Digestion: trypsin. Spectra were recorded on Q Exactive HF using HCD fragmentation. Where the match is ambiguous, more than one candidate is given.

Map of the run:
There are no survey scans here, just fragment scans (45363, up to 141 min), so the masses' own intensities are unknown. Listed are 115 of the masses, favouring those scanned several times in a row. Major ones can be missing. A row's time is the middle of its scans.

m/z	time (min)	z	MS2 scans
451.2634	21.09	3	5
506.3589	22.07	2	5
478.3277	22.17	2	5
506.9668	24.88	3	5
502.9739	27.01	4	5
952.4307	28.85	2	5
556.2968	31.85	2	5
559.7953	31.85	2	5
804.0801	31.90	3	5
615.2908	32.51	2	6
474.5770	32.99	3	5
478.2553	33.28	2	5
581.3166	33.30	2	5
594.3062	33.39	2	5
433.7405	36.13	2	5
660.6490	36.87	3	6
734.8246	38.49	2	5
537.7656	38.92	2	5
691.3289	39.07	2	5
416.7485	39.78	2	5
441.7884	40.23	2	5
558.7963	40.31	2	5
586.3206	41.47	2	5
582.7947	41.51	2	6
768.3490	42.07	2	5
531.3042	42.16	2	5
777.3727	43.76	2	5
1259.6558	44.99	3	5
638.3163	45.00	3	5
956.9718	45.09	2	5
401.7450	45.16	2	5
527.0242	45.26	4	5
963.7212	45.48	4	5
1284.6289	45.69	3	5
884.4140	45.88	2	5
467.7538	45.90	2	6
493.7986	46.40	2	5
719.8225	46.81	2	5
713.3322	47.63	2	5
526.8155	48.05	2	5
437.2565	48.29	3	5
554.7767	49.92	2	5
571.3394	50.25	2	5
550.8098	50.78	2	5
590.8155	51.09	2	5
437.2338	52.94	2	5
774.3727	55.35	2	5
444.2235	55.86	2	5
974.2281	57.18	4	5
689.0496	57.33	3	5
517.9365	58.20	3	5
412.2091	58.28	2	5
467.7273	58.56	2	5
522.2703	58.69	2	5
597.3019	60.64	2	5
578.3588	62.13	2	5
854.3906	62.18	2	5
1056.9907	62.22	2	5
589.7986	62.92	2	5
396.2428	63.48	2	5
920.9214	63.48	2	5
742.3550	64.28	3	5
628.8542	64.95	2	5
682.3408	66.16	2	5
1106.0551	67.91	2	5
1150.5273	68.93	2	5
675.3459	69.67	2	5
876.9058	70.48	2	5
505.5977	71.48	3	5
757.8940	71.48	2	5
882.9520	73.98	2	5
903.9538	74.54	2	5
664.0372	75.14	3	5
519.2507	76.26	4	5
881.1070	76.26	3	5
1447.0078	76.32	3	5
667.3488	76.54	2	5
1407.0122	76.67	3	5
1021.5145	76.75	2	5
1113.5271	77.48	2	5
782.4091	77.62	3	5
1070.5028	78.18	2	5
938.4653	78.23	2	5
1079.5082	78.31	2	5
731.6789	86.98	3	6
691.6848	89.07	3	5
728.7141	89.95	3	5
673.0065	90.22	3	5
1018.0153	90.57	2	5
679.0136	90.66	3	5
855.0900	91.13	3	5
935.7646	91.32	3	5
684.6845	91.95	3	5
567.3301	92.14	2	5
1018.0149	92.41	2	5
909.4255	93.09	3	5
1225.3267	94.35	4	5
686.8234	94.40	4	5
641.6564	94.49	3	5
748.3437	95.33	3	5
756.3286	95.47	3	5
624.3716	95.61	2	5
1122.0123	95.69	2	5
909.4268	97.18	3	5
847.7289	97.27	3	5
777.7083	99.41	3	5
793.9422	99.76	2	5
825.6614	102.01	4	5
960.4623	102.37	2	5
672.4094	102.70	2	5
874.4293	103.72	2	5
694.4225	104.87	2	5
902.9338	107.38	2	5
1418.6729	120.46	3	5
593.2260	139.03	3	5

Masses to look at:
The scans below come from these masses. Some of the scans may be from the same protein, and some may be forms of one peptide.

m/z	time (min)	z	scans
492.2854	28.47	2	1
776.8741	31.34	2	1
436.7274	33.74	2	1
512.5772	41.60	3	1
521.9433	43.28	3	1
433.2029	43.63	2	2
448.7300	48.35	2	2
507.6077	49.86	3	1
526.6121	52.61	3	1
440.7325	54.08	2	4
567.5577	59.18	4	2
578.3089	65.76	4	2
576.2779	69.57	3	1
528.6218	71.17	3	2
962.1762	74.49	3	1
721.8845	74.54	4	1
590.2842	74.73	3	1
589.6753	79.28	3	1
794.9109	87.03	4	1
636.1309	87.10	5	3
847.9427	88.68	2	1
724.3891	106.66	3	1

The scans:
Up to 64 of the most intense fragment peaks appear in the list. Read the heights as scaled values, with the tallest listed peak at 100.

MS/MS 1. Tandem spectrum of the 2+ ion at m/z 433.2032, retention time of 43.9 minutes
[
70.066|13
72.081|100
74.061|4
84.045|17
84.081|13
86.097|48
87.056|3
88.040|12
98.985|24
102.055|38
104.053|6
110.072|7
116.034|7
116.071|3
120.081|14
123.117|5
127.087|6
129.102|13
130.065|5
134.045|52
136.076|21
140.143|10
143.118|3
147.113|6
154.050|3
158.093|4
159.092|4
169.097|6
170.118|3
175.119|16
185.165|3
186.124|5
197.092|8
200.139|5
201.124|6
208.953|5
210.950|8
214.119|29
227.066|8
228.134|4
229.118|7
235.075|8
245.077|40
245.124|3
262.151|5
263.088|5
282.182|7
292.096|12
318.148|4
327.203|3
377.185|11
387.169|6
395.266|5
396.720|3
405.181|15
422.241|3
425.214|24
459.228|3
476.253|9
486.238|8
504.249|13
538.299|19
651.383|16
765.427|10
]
Possible peptides:
- SM[Oxidation]GLVVED	high
Assignments:
72.08 → immonium V
84.05 → immonium E-18
86.10 → immonium L/I
88.04 → immonium D
102.06 → immonium E
104.05 → immonium M
116.03 → y1-18
134.05 → y1
201.12 → VE-28 internal
229.12 → VE internal
235.08 → b2
245.08 → y2-18
263.09 → y2
292.10 → b3
318.15 → M[Oxidation]GL internal
377.19 → a4
387.17 → b4-18
405.18 → b4
476.25 → a5
486.24 → b5-18
504.25 → b5

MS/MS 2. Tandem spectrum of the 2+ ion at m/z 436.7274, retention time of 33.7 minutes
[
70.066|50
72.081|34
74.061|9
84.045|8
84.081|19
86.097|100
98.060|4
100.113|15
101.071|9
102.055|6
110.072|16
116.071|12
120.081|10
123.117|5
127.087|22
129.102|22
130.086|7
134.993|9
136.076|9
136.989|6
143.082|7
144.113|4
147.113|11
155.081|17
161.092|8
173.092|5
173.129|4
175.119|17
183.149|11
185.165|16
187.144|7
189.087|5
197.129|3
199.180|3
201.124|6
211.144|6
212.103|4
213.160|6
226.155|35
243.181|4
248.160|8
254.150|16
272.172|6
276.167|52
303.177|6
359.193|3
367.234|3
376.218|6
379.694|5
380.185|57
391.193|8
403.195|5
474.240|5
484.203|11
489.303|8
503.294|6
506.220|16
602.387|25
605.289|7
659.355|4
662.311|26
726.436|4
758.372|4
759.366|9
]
Possible peptides:
- LPGVN[Deamidated]DTR	high
Assignments:
70.07 → immonium P
72.08 → immonium V
74.06 → immonium T
86.10 → immonium L/I
127.09 → PG-28 internal
155.08 → PG internal
175.12 → y1
183.15 → a2
211.14 → b2
254.15 → PGV internal
276.17 → y2
367.23 → b4
380.19 → y7^2+
391.19 → y3
484.20 → PGVN[Deamidated]D internal
506.22 → y4
605.29 → y5
662.31 → y6
759.37 → y7

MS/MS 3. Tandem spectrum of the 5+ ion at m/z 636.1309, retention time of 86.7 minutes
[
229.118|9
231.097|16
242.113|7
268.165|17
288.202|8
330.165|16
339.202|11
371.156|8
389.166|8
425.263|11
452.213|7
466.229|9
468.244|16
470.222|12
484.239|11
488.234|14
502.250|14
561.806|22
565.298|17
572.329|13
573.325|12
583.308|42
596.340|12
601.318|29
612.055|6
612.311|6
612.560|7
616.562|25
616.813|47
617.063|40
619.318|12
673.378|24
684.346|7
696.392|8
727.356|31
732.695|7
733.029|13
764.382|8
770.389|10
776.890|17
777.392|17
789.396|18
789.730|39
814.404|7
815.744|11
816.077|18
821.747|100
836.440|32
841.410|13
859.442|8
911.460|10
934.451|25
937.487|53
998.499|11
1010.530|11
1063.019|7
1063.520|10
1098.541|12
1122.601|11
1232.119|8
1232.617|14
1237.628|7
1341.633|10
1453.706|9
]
Possible peptides: no peptide assigned

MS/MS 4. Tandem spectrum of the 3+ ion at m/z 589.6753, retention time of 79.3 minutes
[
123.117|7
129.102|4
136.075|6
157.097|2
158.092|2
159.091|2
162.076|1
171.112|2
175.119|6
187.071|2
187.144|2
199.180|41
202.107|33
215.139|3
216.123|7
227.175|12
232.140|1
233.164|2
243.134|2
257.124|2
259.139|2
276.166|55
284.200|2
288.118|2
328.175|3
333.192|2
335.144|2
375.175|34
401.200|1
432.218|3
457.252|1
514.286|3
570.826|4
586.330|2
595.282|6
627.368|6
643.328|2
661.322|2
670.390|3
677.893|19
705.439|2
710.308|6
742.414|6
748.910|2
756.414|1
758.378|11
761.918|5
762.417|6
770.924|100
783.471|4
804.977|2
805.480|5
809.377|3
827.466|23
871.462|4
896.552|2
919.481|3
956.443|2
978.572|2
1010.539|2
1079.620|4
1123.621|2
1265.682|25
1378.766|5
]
Relative to scan 2, the neutral mass is about 894.56 Da heavier. Shared peaks include scan 2's y1 and y2. Moved by the same mass, divided by the ion's charge: that scan's y7^2+ to 827.47 (y15^2+ here).
Possible peptides:
- LLGETLLRLPGVNDTR	high
Assignments:
129.10 → GV-28 internal
157.10 → GV internal
158.09 → y1-17
171.11 → LG internal
175.12 → y1
187.07 → GE internal
187.14 → TL-28 internal
199.18 → a2
215.14 → TL internal
227.18 → b2
259.14 → y2-17
276.17 → y2
284.20 → b3
288.12 → GET internal
401.20 → LGET internal
514.29 → b5
570.83 → y10^2+
627.37 → b6
661.32 → y6
677.89 → y12^2+
742.41 → y13^2+
758.38 → y7
761.92 → y14-18^2+
762.42 → y14-17^2+
770.92 → y14^2+
827.47 → y15^2+
871.46 → y8
896.55 → b8
1010.54 → y9-17
1123.62 → y10-17
Probable co-eluting peptide: FLYIWPNAR, 2+, precursor 590.32. Ions: y4 457.25, y5 643.33, y6 756.41, y7 919.48

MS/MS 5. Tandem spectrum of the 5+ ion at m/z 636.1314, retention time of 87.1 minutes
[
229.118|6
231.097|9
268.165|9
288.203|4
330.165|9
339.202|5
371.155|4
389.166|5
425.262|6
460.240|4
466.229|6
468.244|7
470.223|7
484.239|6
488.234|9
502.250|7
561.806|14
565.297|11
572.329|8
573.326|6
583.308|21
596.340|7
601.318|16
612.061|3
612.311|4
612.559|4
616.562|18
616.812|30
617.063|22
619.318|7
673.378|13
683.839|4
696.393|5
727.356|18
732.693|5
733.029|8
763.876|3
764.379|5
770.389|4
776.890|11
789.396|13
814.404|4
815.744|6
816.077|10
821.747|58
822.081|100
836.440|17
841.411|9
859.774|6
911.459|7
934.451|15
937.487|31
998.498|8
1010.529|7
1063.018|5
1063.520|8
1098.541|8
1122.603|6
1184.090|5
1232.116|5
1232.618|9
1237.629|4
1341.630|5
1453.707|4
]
Possible peptides: no reliable match

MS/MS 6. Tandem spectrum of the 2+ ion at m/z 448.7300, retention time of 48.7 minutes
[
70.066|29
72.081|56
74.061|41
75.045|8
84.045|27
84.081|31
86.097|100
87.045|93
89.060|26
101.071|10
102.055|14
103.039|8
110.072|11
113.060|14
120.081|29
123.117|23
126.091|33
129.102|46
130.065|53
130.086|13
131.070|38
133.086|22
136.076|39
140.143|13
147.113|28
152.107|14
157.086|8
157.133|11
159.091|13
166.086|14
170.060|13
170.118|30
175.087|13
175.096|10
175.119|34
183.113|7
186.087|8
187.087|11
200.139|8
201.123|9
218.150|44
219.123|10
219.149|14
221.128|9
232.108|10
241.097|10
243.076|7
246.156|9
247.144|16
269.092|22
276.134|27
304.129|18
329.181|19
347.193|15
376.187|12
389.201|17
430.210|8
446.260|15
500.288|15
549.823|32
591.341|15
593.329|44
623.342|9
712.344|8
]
Possible peptides:
- TW[Oxidation]FVEAK	medium
Assignments:
72.08 → immonium V
74.06 → a1
84.05 → immonium E-18
84.08 → immonium K-17
102.06 → immonium E
120.08 → immonium F
129.10 → y1-18
130.09 → y1-17
147.11 → y1
159.09 → immonium W
200.14 → y2-18
201.12 → y2-17
218.15 → y2
276.13 → a2
304.13 → b2
329.18 → y3-18
347.19 → y3
376.19 → FVE internal
389.20 → y6-18^2+
446.26 → y4
593.33 → y5

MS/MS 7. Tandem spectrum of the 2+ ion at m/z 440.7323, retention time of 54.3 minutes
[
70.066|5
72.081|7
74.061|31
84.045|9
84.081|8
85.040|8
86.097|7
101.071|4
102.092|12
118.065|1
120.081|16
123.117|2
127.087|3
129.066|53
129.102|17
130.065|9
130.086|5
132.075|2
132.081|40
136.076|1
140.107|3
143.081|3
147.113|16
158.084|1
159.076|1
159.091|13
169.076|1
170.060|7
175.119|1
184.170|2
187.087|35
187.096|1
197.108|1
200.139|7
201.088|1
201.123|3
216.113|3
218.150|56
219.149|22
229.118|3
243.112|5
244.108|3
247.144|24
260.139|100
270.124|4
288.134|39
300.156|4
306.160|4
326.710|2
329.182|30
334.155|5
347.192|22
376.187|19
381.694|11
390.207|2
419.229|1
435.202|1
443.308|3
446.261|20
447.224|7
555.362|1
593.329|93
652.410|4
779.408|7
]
Possible peptides:
- TWFVEAK	high
Assignments:
72.08 → immonium V
74.06 → a1
84.05 → immonium E-18
84.08 → immonium K-17
120.08 → immonium F
129.10 → y1-18
130.09 → y1-17
147.11 → y1
159.09 → immonium W
200.14 → y2-18
201.09 → EA internal
201.12 → y2-17
218.15 → y2
219.15 → FV-28 internal
229.12 → VE internal
247.14 → FV internal
260.14 → a2
270.12 → b2-18
288.13 → b2
300.16 → VEA internal
306.16 → WF-28 internal
329.18 → y3-18
334.16 → WF internal
347.19 → y3
376.19 → FVE internal
381.69 → y6-17^2+
390.21 → y6^2+
435.20 → b3
446.26 → y4
447.22 → FVEA internal
593.33 → y5
779.41 → y6

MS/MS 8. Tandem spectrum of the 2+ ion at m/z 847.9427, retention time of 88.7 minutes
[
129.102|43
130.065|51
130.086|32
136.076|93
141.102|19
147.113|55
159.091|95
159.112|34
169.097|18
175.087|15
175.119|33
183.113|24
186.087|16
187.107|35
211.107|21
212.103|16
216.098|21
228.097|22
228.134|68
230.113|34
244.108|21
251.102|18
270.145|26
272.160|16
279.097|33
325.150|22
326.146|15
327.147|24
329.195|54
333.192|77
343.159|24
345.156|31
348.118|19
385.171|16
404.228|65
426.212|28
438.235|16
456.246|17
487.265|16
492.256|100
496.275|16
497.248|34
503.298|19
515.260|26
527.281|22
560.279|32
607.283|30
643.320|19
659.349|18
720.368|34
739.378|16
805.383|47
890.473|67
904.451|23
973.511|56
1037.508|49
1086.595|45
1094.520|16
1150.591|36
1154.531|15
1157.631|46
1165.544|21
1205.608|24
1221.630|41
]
Possible peptides:
- SVSSLAIM[Oxidation]GLIDFP[Oxidation]GR	very low
Assignments:
159.11 → a2
169.10 → b2-18
175.12 → y1
187.11 → b2
272.16 → SLA internal
343.16 → b4-18
456.25 → b5-18
492.26 → y4
527.28 → b6-18
607.28 → y5
659.35 → y12-17^2+
720.37 → y6
890.47 → y8
973.51 → y9-64
1037.51 → y9
1086.60 → y10-64
1150.59 → y10
1157.63 → y11-64
1221.63 → y11

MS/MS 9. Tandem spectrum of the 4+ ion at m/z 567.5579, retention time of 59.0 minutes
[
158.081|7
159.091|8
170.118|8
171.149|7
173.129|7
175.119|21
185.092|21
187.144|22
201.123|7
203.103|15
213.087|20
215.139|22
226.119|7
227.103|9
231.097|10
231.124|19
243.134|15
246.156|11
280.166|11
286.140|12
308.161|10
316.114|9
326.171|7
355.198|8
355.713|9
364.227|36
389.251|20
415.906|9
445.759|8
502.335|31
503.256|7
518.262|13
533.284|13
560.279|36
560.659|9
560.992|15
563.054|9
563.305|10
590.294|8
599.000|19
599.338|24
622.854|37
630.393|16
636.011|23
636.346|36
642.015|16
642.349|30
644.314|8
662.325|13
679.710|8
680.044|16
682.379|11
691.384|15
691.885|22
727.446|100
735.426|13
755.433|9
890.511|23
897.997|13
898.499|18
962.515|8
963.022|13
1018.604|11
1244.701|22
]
Possible peptides:
- ETLEDAVKHPEKYPQLTIR	high
Assignments:
175.12 → y1
187.14 → TL-28 internal
203.10 → a2
213.09 → b2-18
215.14 → TL internal
226.12 → PQ internal
227.10 → PE internal
231.10 → b2
243.13 → LE internal
286.14 → DAV internal
316.11 → EDA internal
326.17 → b3-18
355.20 → PEK internal
355.71 → y6-17^2+
364.23 → y6^2+
389.25 → y3
445.76 → y7^2+
502.34 → y4
503.26 → b9-18^2+
518.26 → PEKY internal
560.66 → y14^3+
560.99 → y14^3+ M+1
563.05 → precursor-18^4+
563.31 → precursor-17^4+
599.00 → y15^3+
599.34 → y15^3+ M+1
622.85 → y10^2+
630.39 → y5
642.02 → y16^3+
642.35 → y16^3+ M+1
679.71 → y17^3+
680.04 → y17^3+ M+1
682.38 → y11-18^2+
691.38 → y11^2+
691.89 → y11^2+ M+1
727.45 → y6
755.43 → y12^2+
890.51 → y7
898.00 → y15^2+
898.50 → y15^2+ M+1
962.52 → y16^2+
963.02 → y16^2+ M+1
1018.60 → y8
1244.70 → y10

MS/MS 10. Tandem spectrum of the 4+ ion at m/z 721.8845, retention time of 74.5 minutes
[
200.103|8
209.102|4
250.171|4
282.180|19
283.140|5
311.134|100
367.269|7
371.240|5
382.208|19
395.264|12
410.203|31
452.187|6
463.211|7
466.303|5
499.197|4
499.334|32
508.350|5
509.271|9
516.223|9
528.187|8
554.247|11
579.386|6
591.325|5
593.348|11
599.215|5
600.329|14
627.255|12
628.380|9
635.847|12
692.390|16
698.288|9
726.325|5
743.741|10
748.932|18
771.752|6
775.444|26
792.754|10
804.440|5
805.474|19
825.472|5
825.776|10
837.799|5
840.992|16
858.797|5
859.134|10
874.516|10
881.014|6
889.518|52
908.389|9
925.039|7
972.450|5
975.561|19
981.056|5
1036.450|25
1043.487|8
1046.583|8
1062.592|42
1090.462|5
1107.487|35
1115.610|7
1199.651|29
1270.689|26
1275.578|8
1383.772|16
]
Possible peptides:
- QAQVVMHDQ[Ammonia-loss]APALIIAHSTVYEPVRK	very low
- QAQ[Ammonia-loss]VVMHDQAPALIIAHSTVYEPVRK	very low
Positional isomers that this scan does not fully resolve.
Assignments under the best match:
200.10 → b2
250.17 → y4^2+
282.18 → PAL internal
311.13 → b3-17
395.26 → PALI internal
410.20 → b4-17
499.33 → y4
508.35 → PALII internal
509.27 → b5-17
579.39 → PALIIA internal
628.38 → y5
1270.69 → y23-17^2+

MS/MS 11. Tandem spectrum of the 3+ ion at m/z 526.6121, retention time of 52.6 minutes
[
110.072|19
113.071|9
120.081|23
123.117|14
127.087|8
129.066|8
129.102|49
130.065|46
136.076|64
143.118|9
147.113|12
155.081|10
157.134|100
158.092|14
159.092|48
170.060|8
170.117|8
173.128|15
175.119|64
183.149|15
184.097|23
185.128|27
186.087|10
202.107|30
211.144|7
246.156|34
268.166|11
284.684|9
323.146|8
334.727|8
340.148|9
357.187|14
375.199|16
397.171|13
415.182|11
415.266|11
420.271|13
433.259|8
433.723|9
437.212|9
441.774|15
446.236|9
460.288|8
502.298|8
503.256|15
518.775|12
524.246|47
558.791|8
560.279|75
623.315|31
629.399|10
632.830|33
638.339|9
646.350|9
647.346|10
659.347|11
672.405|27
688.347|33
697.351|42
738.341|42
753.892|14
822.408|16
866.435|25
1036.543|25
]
Possible peptides:
- ALEK[Succinyl]GIKDVSFDR	fairly high
Assignments:
120.08 → immonium F
157.13 → a2
158.09 → y1-17
175.12 → y1
185.13 → b2
397.17 → EK[Succinyl]G-18 internal
415.18 → EK[Succinyl]G internal
433.72 → y7^2+
437.21 → y3
518.78 → y9^2+
524.25 → y4
623.32 → y5
632.83 → y10^2+
688.35 → y11-18^2+
697.35 → y11^2+
738.34 → y6
753.89 → y12^2+
866.44 → y7
1036.54 → y9

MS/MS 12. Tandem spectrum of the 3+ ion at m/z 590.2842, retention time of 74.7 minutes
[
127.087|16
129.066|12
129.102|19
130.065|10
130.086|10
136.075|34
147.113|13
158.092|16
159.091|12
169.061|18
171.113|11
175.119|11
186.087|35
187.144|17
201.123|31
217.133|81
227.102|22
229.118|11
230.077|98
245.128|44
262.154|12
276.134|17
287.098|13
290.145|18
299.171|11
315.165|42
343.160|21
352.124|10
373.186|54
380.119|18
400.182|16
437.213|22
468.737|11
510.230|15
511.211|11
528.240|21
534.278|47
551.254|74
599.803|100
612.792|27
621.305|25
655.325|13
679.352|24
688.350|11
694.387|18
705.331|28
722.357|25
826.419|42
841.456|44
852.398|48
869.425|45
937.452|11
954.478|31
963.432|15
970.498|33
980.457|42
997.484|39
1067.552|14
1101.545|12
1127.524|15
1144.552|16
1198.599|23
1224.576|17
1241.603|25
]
Possible peptides:
- GGDLGQPFQFK[Carbamyl]NFRD	fairly high
Assignments:
230.08 → b3
276.13 → y4^2+
290.15 → y2
299.17 → LGQ internal
315.17 → a4
343.16 → b4
373.19 → QPF internal
400.18 → b5
437.21 → y3
510.23 → b6-18
511.21 → b6-17
528.24 → b6
551.25 → y4
612.79 → y9-17^2+
621.31 → y9^2+
705.33 → y5-17
722.36 → y5
852.40 → y6-17
869.43 → y6
980.46 → y7-17
997.48 → y7
1127.52 → y8-17
1144.55 → y8
1224.58 → y9-17
1241.60 → y9

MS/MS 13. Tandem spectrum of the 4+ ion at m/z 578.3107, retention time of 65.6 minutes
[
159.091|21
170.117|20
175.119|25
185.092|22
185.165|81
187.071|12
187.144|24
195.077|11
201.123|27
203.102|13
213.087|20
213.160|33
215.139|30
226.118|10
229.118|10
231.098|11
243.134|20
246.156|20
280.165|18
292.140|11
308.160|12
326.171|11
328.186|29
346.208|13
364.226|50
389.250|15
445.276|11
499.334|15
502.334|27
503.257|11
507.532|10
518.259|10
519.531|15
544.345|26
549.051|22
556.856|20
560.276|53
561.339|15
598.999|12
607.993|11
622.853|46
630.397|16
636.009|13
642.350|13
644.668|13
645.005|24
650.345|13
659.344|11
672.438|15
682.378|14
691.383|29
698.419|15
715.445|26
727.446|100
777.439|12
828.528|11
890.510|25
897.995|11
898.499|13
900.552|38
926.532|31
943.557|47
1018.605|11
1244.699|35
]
Possible peptides: unidentified

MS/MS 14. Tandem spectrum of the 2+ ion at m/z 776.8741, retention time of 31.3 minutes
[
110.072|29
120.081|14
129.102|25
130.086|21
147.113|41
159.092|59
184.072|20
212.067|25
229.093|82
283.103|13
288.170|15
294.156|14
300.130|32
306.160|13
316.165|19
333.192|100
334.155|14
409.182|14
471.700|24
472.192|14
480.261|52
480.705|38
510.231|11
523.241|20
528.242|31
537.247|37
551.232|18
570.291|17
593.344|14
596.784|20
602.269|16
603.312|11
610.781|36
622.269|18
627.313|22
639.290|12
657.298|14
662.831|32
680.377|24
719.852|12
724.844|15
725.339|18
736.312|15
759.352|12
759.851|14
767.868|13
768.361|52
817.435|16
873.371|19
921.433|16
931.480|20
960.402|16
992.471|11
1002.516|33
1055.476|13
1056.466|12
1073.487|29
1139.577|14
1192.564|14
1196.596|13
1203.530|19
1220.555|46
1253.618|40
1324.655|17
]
Possible peptides:
- NNAGGHANHSLFWK	high
Assignments:
110.07 → immonium H
120.08 → immonium F
129.10 → y1-18
130.09 → y1-17
147.11 → y1
159.09 → immonium W
212.07 → b2-17
229.09 → b2
283.10 → b3-17
300.13 → b3
306.16 → FW-28 internal
316.17 → y2-17
333.19 → y2
334.16 → FW internal
471.70 → b10-18^2+
472.19 → b10-17^2+
480.26 → y3
480.71 → b10^2+
528.24 → b11-18^2+
537.25 → b11^2+
551.23 → b6
570.29 → y9^2+
593.34 → y4
602.27 → b12-17^2+
610.78 → b12^2+
622.27 → b7
627.31 → y11^2+
662.83 → y12^2+
680.38 → y5
719.85 → y13^2+
736.31 → b8
767.87 → precursor-18^2+
768.36 → precursor-17^2+
817.44 → y6
873.37 → b9
931.48 → y7
960.40 → b10
1002.52 → y8
1055.48 → b11-18
1056.47 → b11-17
1073.49 → b11
1139.58 → y9
1192.56 → a12
1196.60 → y10
1203.53 → b12-17
1220.56 → b12
1253.62 → y11
1324.66 → y12

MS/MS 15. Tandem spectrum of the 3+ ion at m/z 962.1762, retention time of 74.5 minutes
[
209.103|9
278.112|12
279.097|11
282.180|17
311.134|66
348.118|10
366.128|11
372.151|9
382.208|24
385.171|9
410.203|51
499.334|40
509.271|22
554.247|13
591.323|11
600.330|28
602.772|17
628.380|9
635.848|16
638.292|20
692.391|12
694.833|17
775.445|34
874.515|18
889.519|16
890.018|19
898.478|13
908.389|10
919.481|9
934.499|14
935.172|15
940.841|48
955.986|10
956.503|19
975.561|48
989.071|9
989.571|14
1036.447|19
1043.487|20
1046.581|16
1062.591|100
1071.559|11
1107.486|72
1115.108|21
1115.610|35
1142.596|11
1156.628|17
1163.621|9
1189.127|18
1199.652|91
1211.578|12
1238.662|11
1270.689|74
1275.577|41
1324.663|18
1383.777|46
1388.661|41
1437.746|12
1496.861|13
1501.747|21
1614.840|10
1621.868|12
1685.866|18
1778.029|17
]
Possible peptides:
- Q[Ammonia-loss]AQVVMHDQAPALIIAHSTVYEPVRK	very low
- QAQ[Ammonia-loss]VVMHDQAPALIIAHSTVYEPVRK	very low
- QAQVVMHDQ[Ammonia-loss]APALIIAHSTVYEPVRK	very low
Positional isomers that this scan does not fully resolve.
Assignments under the best match:
311.13 → b3
382.21 → a4
410.20 → b4
499.33 → y4
509.27 → b5
628.38 → y5
956.50 → precursor-17^3+

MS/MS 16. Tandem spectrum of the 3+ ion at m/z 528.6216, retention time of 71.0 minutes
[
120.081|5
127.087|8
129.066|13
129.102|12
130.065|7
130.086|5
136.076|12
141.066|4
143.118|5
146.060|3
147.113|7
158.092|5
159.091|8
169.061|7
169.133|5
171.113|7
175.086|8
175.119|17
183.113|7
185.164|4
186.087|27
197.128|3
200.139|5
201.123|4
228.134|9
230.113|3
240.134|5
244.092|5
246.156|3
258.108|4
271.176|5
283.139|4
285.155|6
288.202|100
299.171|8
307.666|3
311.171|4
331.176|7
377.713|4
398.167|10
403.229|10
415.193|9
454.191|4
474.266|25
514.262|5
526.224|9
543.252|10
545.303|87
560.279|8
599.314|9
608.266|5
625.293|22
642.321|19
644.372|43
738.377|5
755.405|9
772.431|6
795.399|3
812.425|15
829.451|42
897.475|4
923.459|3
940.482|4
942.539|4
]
Possible peptides:
- GADK[Carbamyl]QVIGQVAADLR	fairly high
Assignments:
129.07 → b2
143.12 → IG-28 internal
158.09 → y1-17
171.11 → IG internal
175.12 → y1
186.09 → GQ internal
200.14 → QV-28 internal
228.13 → QV internal
244.09 → b3
258.11 → AAD internal
271.18 → y2-17
285.16 → GQV internal
288.20 → y2
299.17 → IGQ internal
377.71 → y7-18^2+
398.17 → b4-17
403.23 → y3
415.19 → b4
474.27 → y4
514.26 → DK[Carbamyl]QV internal
526.22 → b5-17
543.25 → b5
545.30 → y5
625.29 → b6-17
642.32 → b6
644.37 → y6
738.38 → b7-17
755.41 → b7
772.43 → y7
795.40 → b8-17
812.43 → b8
829.45 → y8
923.46 → b9-17
940.48 → b9
942.54 → y9

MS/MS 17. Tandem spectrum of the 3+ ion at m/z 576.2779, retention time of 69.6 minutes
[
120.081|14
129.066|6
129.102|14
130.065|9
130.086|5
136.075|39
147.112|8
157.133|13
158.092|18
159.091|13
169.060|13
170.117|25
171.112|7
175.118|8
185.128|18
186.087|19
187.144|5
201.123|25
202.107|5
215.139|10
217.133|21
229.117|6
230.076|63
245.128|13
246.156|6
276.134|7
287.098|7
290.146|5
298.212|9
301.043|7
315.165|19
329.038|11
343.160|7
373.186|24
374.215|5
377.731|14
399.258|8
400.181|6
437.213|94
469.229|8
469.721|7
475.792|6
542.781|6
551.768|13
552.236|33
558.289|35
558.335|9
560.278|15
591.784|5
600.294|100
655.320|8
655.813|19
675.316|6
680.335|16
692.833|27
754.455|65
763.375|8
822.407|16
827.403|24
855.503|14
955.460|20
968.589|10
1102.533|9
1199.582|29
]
Against scan 12, this peptide measures about 42.02 Da lighter. Shared peaks include scan 12's b3, b4, b5, y2 and y3. Shifted by that mass: scan 12's y5 to 680.34, y6 to 827.40, y7 to 955.46, y8 to 1102.53, y9 to 1199.58.
Possible peptides:
- GGDLGQPFQFKN[Deamidated]FRD	high
Assignments:
120.08 → immonium F
158.09 → GQ-28 internal
171.11 → LG internal
186.09 → GQ internal
201.12 → DL-28 internal
217.13 → PF-28 internal
229.12 → DL internal
230.08 → b3
245.13 → PF internal
276.13 → FQ internal
290.15 → y2
315.17 → a4
343.16 → b4
373.19 → QPF internal
400.18 → b5
437.21 → y3
469.23 → y7-18^2+
469.72 → y7-17^2+
551.77 → y8^2+
552.24 → y4
591.78 → y9-17^2+
600.29 → y9^2+
655.32 → y10-18^2+
655.81 → y10-17^2+
680.34 → y5
692.83 → y11^2+
763.38 → PFQFKN[Deamidated] internal
827.40 → y6
955.46 → y7
1102.53 → y8
1199.58 → y9

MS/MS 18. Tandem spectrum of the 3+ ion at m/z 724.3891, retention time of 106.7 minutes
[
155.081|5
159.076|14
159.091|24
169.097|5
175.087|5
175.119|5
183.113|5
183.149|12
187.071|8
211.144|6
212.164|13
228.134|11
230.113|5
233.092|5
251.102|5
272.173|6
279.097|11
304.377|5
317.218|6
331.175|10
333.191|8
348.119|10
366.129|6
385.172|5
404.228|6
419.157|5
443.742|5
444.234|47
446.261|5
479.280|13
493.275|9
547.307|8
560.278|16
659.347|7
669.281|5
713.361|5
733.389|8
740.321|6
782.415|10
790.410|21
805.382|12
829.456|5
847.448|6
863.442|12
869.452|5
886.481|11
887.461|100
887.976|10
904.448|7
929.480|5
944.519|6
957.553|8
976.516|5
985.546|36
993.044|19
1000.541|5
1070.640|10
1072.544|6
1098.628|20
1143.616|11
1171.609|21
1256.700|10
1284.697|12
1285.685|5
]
Possible peptides:
- GEPLSFRLDGVIPGWTEGLK	high
Assignments:
155.08 → PG internal
159.08 → a2
159.09 → immonium W
183.15 → PL-28 internal
187.07 → b2
211.14 → PL internal
317.22 → y3
444.23 → y8^2+
446.26 → y4
547.31 → y5
733.39 → y6
790.41 → y7
869.45 → y8-18
887.46 → y8
887.98 → y16^2+
944.52 → y17^2+
993.04 → y18^2+
1000.54 → y9
1072.54 → b10
1143.62 → a11
1171.61 → b11
1256.70 → a12
1284.70 → b12

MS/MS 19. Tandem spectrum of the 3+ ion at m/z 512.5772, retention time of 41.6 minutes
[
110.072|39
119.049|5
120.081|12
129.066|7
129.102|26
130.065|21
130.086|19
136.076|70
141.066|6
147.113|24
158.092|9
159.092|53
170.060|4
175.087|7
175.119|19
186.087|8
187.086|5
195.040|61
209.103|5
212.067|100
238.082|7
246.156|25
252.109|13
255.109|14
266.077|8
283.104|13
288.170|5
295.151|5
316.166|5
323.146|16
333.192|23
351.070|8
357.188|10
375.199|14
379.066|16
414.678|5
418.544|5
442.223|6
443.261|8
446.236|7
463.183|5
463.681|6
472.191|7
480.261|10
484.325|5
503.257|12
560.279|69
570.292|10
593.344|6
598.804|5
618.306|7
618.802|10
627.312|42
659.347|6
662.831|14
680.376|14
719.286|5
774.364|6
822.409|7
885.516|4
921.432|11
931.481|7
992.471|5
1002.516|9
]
Possible peptides:
- NN[Ammonia-loss]AGGHANHSLFWK	very low
- N[Ammonia-loss]NAGGHANHSLFWK	very low
Positional isomers that this scan does not fully resolve.
Assignments under the best match:
110.07 → immonium H
120.08 → immonium F
129.07 → AG internal
129.10 → y1-18
130.09 → y1-17
147.11 → y1
158.09 → AN-28 internal
159.09 → immonium W
186.09 → AN internal
195.04 → b2-17
209.10 → HA internal
212.07 → b2
252.11 → NH internal
255.11 → a3
266.08 → b3-17
283.10 → b3
316.17 → y2-17
323.15 → HAN internal
333.19 → y2
418.54 → y11^3+
442.22 → y12^3+
463.18 → b10-18^2+
463.68 → b10-17^2+
472.19 → b10^2+
480.26 → y3
570.29 → y9^2+
593.34 → y4
598.80 → y10^2+
618.31 → y11-18^2+
618.80 → y11-17^2+
627.31 → y11^2+
662.83 → y12^2+
680.38 → y5
719.29 → b8
931.48 → y7
1002.52 → y8

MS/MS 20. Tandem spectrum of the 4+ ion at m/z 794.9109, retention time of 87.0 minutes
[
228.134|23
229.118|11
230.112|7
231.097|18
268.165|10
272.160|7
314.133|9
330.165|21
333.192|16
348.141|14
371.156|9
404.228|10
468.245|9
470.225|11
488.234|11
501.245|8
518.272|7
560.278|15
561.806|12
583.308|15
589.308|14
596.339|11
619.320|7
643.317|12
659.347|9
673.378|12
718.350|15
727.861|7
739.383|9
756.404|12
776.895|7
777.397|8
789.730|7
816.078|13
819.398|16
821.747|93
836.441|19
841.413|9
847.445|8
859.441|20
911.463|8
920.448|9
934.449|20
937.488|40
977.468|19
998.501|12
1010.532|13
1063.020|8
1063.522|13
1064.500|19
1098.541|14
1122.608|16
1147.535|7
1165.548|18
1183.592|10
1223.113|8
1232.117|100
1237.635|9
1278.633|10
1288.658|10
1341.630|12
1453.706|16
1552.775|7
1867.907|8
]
Possible peptides: no confident match

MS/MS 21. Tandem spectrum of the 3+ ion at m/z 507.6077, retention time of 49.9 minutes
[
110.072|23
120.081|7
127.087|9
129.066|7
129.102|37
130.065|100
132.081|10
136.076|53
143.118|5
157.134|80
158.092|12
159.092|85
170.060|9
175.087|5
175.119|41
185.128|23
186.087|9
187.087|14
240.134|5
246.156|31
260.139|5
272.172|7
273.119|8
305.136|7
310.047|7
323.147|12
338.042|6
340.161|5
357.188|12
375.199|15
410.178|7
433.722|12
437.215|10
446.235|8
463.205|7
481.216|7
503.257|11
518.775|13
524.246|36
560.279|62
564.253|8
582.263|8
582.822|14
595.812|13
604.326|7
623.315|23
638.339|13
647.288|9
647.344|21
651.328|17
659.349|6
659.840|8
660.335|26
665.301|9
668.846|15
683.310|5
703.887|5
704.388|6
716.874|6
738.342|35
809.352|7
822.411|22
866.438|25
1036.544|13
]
Against scan 11, the neutral mass is about 57.01 Da lighter. Shared peaks include that scan's y3, y4, y5, y6, y7, y7^2+, y9 and y9^2+. Shifted by that mass, divided by the ion's charge: that scan's y10^2+ to 604.33, y11^2+ to 668.85.
Possible peptides:
- ALEK[Carbamyl]GIKDVSFDR	fairly high
Assignments:
120.08 → immonium F
157.13 → a2
158.09 → y1-17
175.12 → y1
185.13 → b2
273.12 → y2-17
433.72 → y7^2+
437.22 → y3
446.24 → y11^3+
518.78 → y9^2+
524.25 → y4
595.81 → y10-17^2+
604.33 → y10^2+
623.32 → y5
659.84 → y11-18^2+
660.34 → y11-17^2+
668.85 → y11^2+
716.87 → y12-17^2+
738.34 → y6
866.44 → y7
1036.54 → y9

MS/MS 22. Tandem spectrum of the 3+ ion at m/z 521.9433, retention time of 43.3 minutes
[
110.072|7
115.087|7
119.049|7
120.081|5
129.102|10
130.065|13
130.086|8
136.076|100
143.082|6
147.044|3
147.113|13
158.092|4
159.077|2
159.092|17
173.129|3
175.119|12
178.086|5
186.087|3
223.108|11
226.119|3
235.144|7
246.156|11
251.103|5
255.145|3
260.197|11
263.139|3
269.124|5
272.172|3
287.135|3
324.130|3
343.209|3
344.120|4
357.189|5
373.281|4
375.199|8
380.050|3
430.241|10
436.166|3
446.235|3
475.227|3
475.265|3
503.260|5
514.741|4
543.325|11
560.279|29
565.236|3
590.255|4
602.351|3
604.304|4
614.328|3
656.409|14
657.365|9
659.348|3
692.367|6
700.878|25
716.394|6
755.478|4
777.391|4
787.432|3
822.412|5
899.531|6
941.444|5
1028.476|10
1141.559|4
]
Possible peptides:
- YSLRQEANNDILK	high
Assignments:
129.10 → y1-18
130.09 → y1-17
136.08 → immonium Y
147.11 → y1
158.09 → AN-28 internal
186.09 → AN internal
223.11 → a2
251.10 → b2
260.20 → y2
344.12 → NND internal
373.28 → y3
503.26 → b4-17
602.35 → y5
657.37 → y11^2+
692.37 → y12-17^2+
700.88 → y12^2+
716.39 → y6
777.39 → b6
787.43 → y7

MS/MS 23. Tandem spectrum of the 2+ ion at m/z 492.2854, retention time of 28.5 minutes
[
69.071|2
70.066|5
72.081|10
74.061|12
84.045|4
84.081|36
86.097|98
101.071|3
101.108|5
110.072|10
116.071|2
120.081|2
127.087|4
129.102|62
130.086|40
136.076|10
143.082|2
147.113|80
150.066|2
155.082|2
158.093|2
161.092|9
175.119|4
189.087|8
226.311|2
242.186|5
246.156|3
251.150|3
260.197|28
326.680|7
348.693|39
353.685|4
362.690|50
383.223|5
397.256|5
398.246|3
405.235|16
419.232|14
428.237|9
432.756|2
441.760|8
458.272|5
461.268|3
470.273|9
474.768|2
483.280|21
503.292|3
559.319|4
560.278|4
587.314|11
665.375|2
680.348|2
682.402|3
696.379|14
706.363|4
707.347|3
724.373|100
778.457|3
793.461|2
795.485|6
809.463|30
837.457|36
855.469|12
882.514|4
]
Possible peptides:
- TSLREHIK	high
Assignments:
74.06 → a1
84.05 → immonium E-18
84.08 → immonium K-17
86.10 → immonium L/I
101.11 → immonium K
110.07 → immonium H
129.10 → y1-18
130.09 → y1-17
147.11 → y1
161.09 → a2
189.09 → b2
242.19 → y2-18
251.15 → HI internal
260.20 → y2
353.69 → b6-18^2+
362.69 → b6^2+
397.26 → y3
398.25 → y6^2+
419.23 → b7^2+
432.76 → y7-18^2+
441.76 → y7^2+
458.27 → b4
483.28 → precursor-18^2+
559.32 → a5
587.31 → b5
665.38 → y5-17
682.40 → y5
696.38 → a6
706.36 → b6-18
707.35 → b6-17
724.37 → b6
778.46 → y6-17
795.49 → y6
809.46 → a7
837.46 → b7
882.51 → y7

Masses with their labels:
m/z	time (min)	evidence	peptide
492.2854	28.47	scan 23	TSLREHIK
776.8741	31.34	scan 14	NNAGGHANHSLFWK
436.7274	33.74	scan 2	LPGVN[Deamidated]DTR
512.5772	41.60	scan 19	NN[Ammonia-loss]AGGHANHSLFWK (only a guess)
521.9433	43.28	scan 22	YSLRQEANNDILK
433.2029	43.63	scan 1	SM[Oxidation]GLVVED
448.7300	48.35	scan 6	TW[Oxidation]FVEAK (uncertain)
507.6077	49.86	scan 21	ALEK[Carbamyl]GIKDVSFDR
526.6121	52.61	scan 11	ALEK[Succinyl]GIKDVSFDR
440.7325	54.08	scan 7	TWFVEAK
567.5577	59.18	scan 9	ETLEDAVKHPEKYPQLTIR
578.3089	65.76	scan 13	no label
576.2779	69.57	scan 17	GGDLGQPFQFKN[Deamidated]FRD
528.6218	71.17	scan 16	GADK[Carbamyl]QVIGQVAADLR
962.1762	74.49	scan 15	Q[Ammonia-loss]AQVVMHDQAPALIIAHSTVYEPVRK (only a guess)
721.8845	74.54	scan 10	QAQVVMHDQ[Ammonia-loss]APALIIAHSTVYEPVRK (only a guess)
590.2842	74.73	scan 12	GGDLGQPFQFK[Carbamyl]NFRD
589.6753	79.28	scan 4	LLGETLLRLPGVNDTR
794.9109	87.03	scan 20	no label
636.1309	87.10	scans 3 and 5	no label
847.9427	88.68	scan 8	SVSSLAIM[Oxidation]GLIDFP[Oxidation]GR (only a guess)
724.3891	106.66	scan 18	GEPLSFRLDGVIPGWTEGLK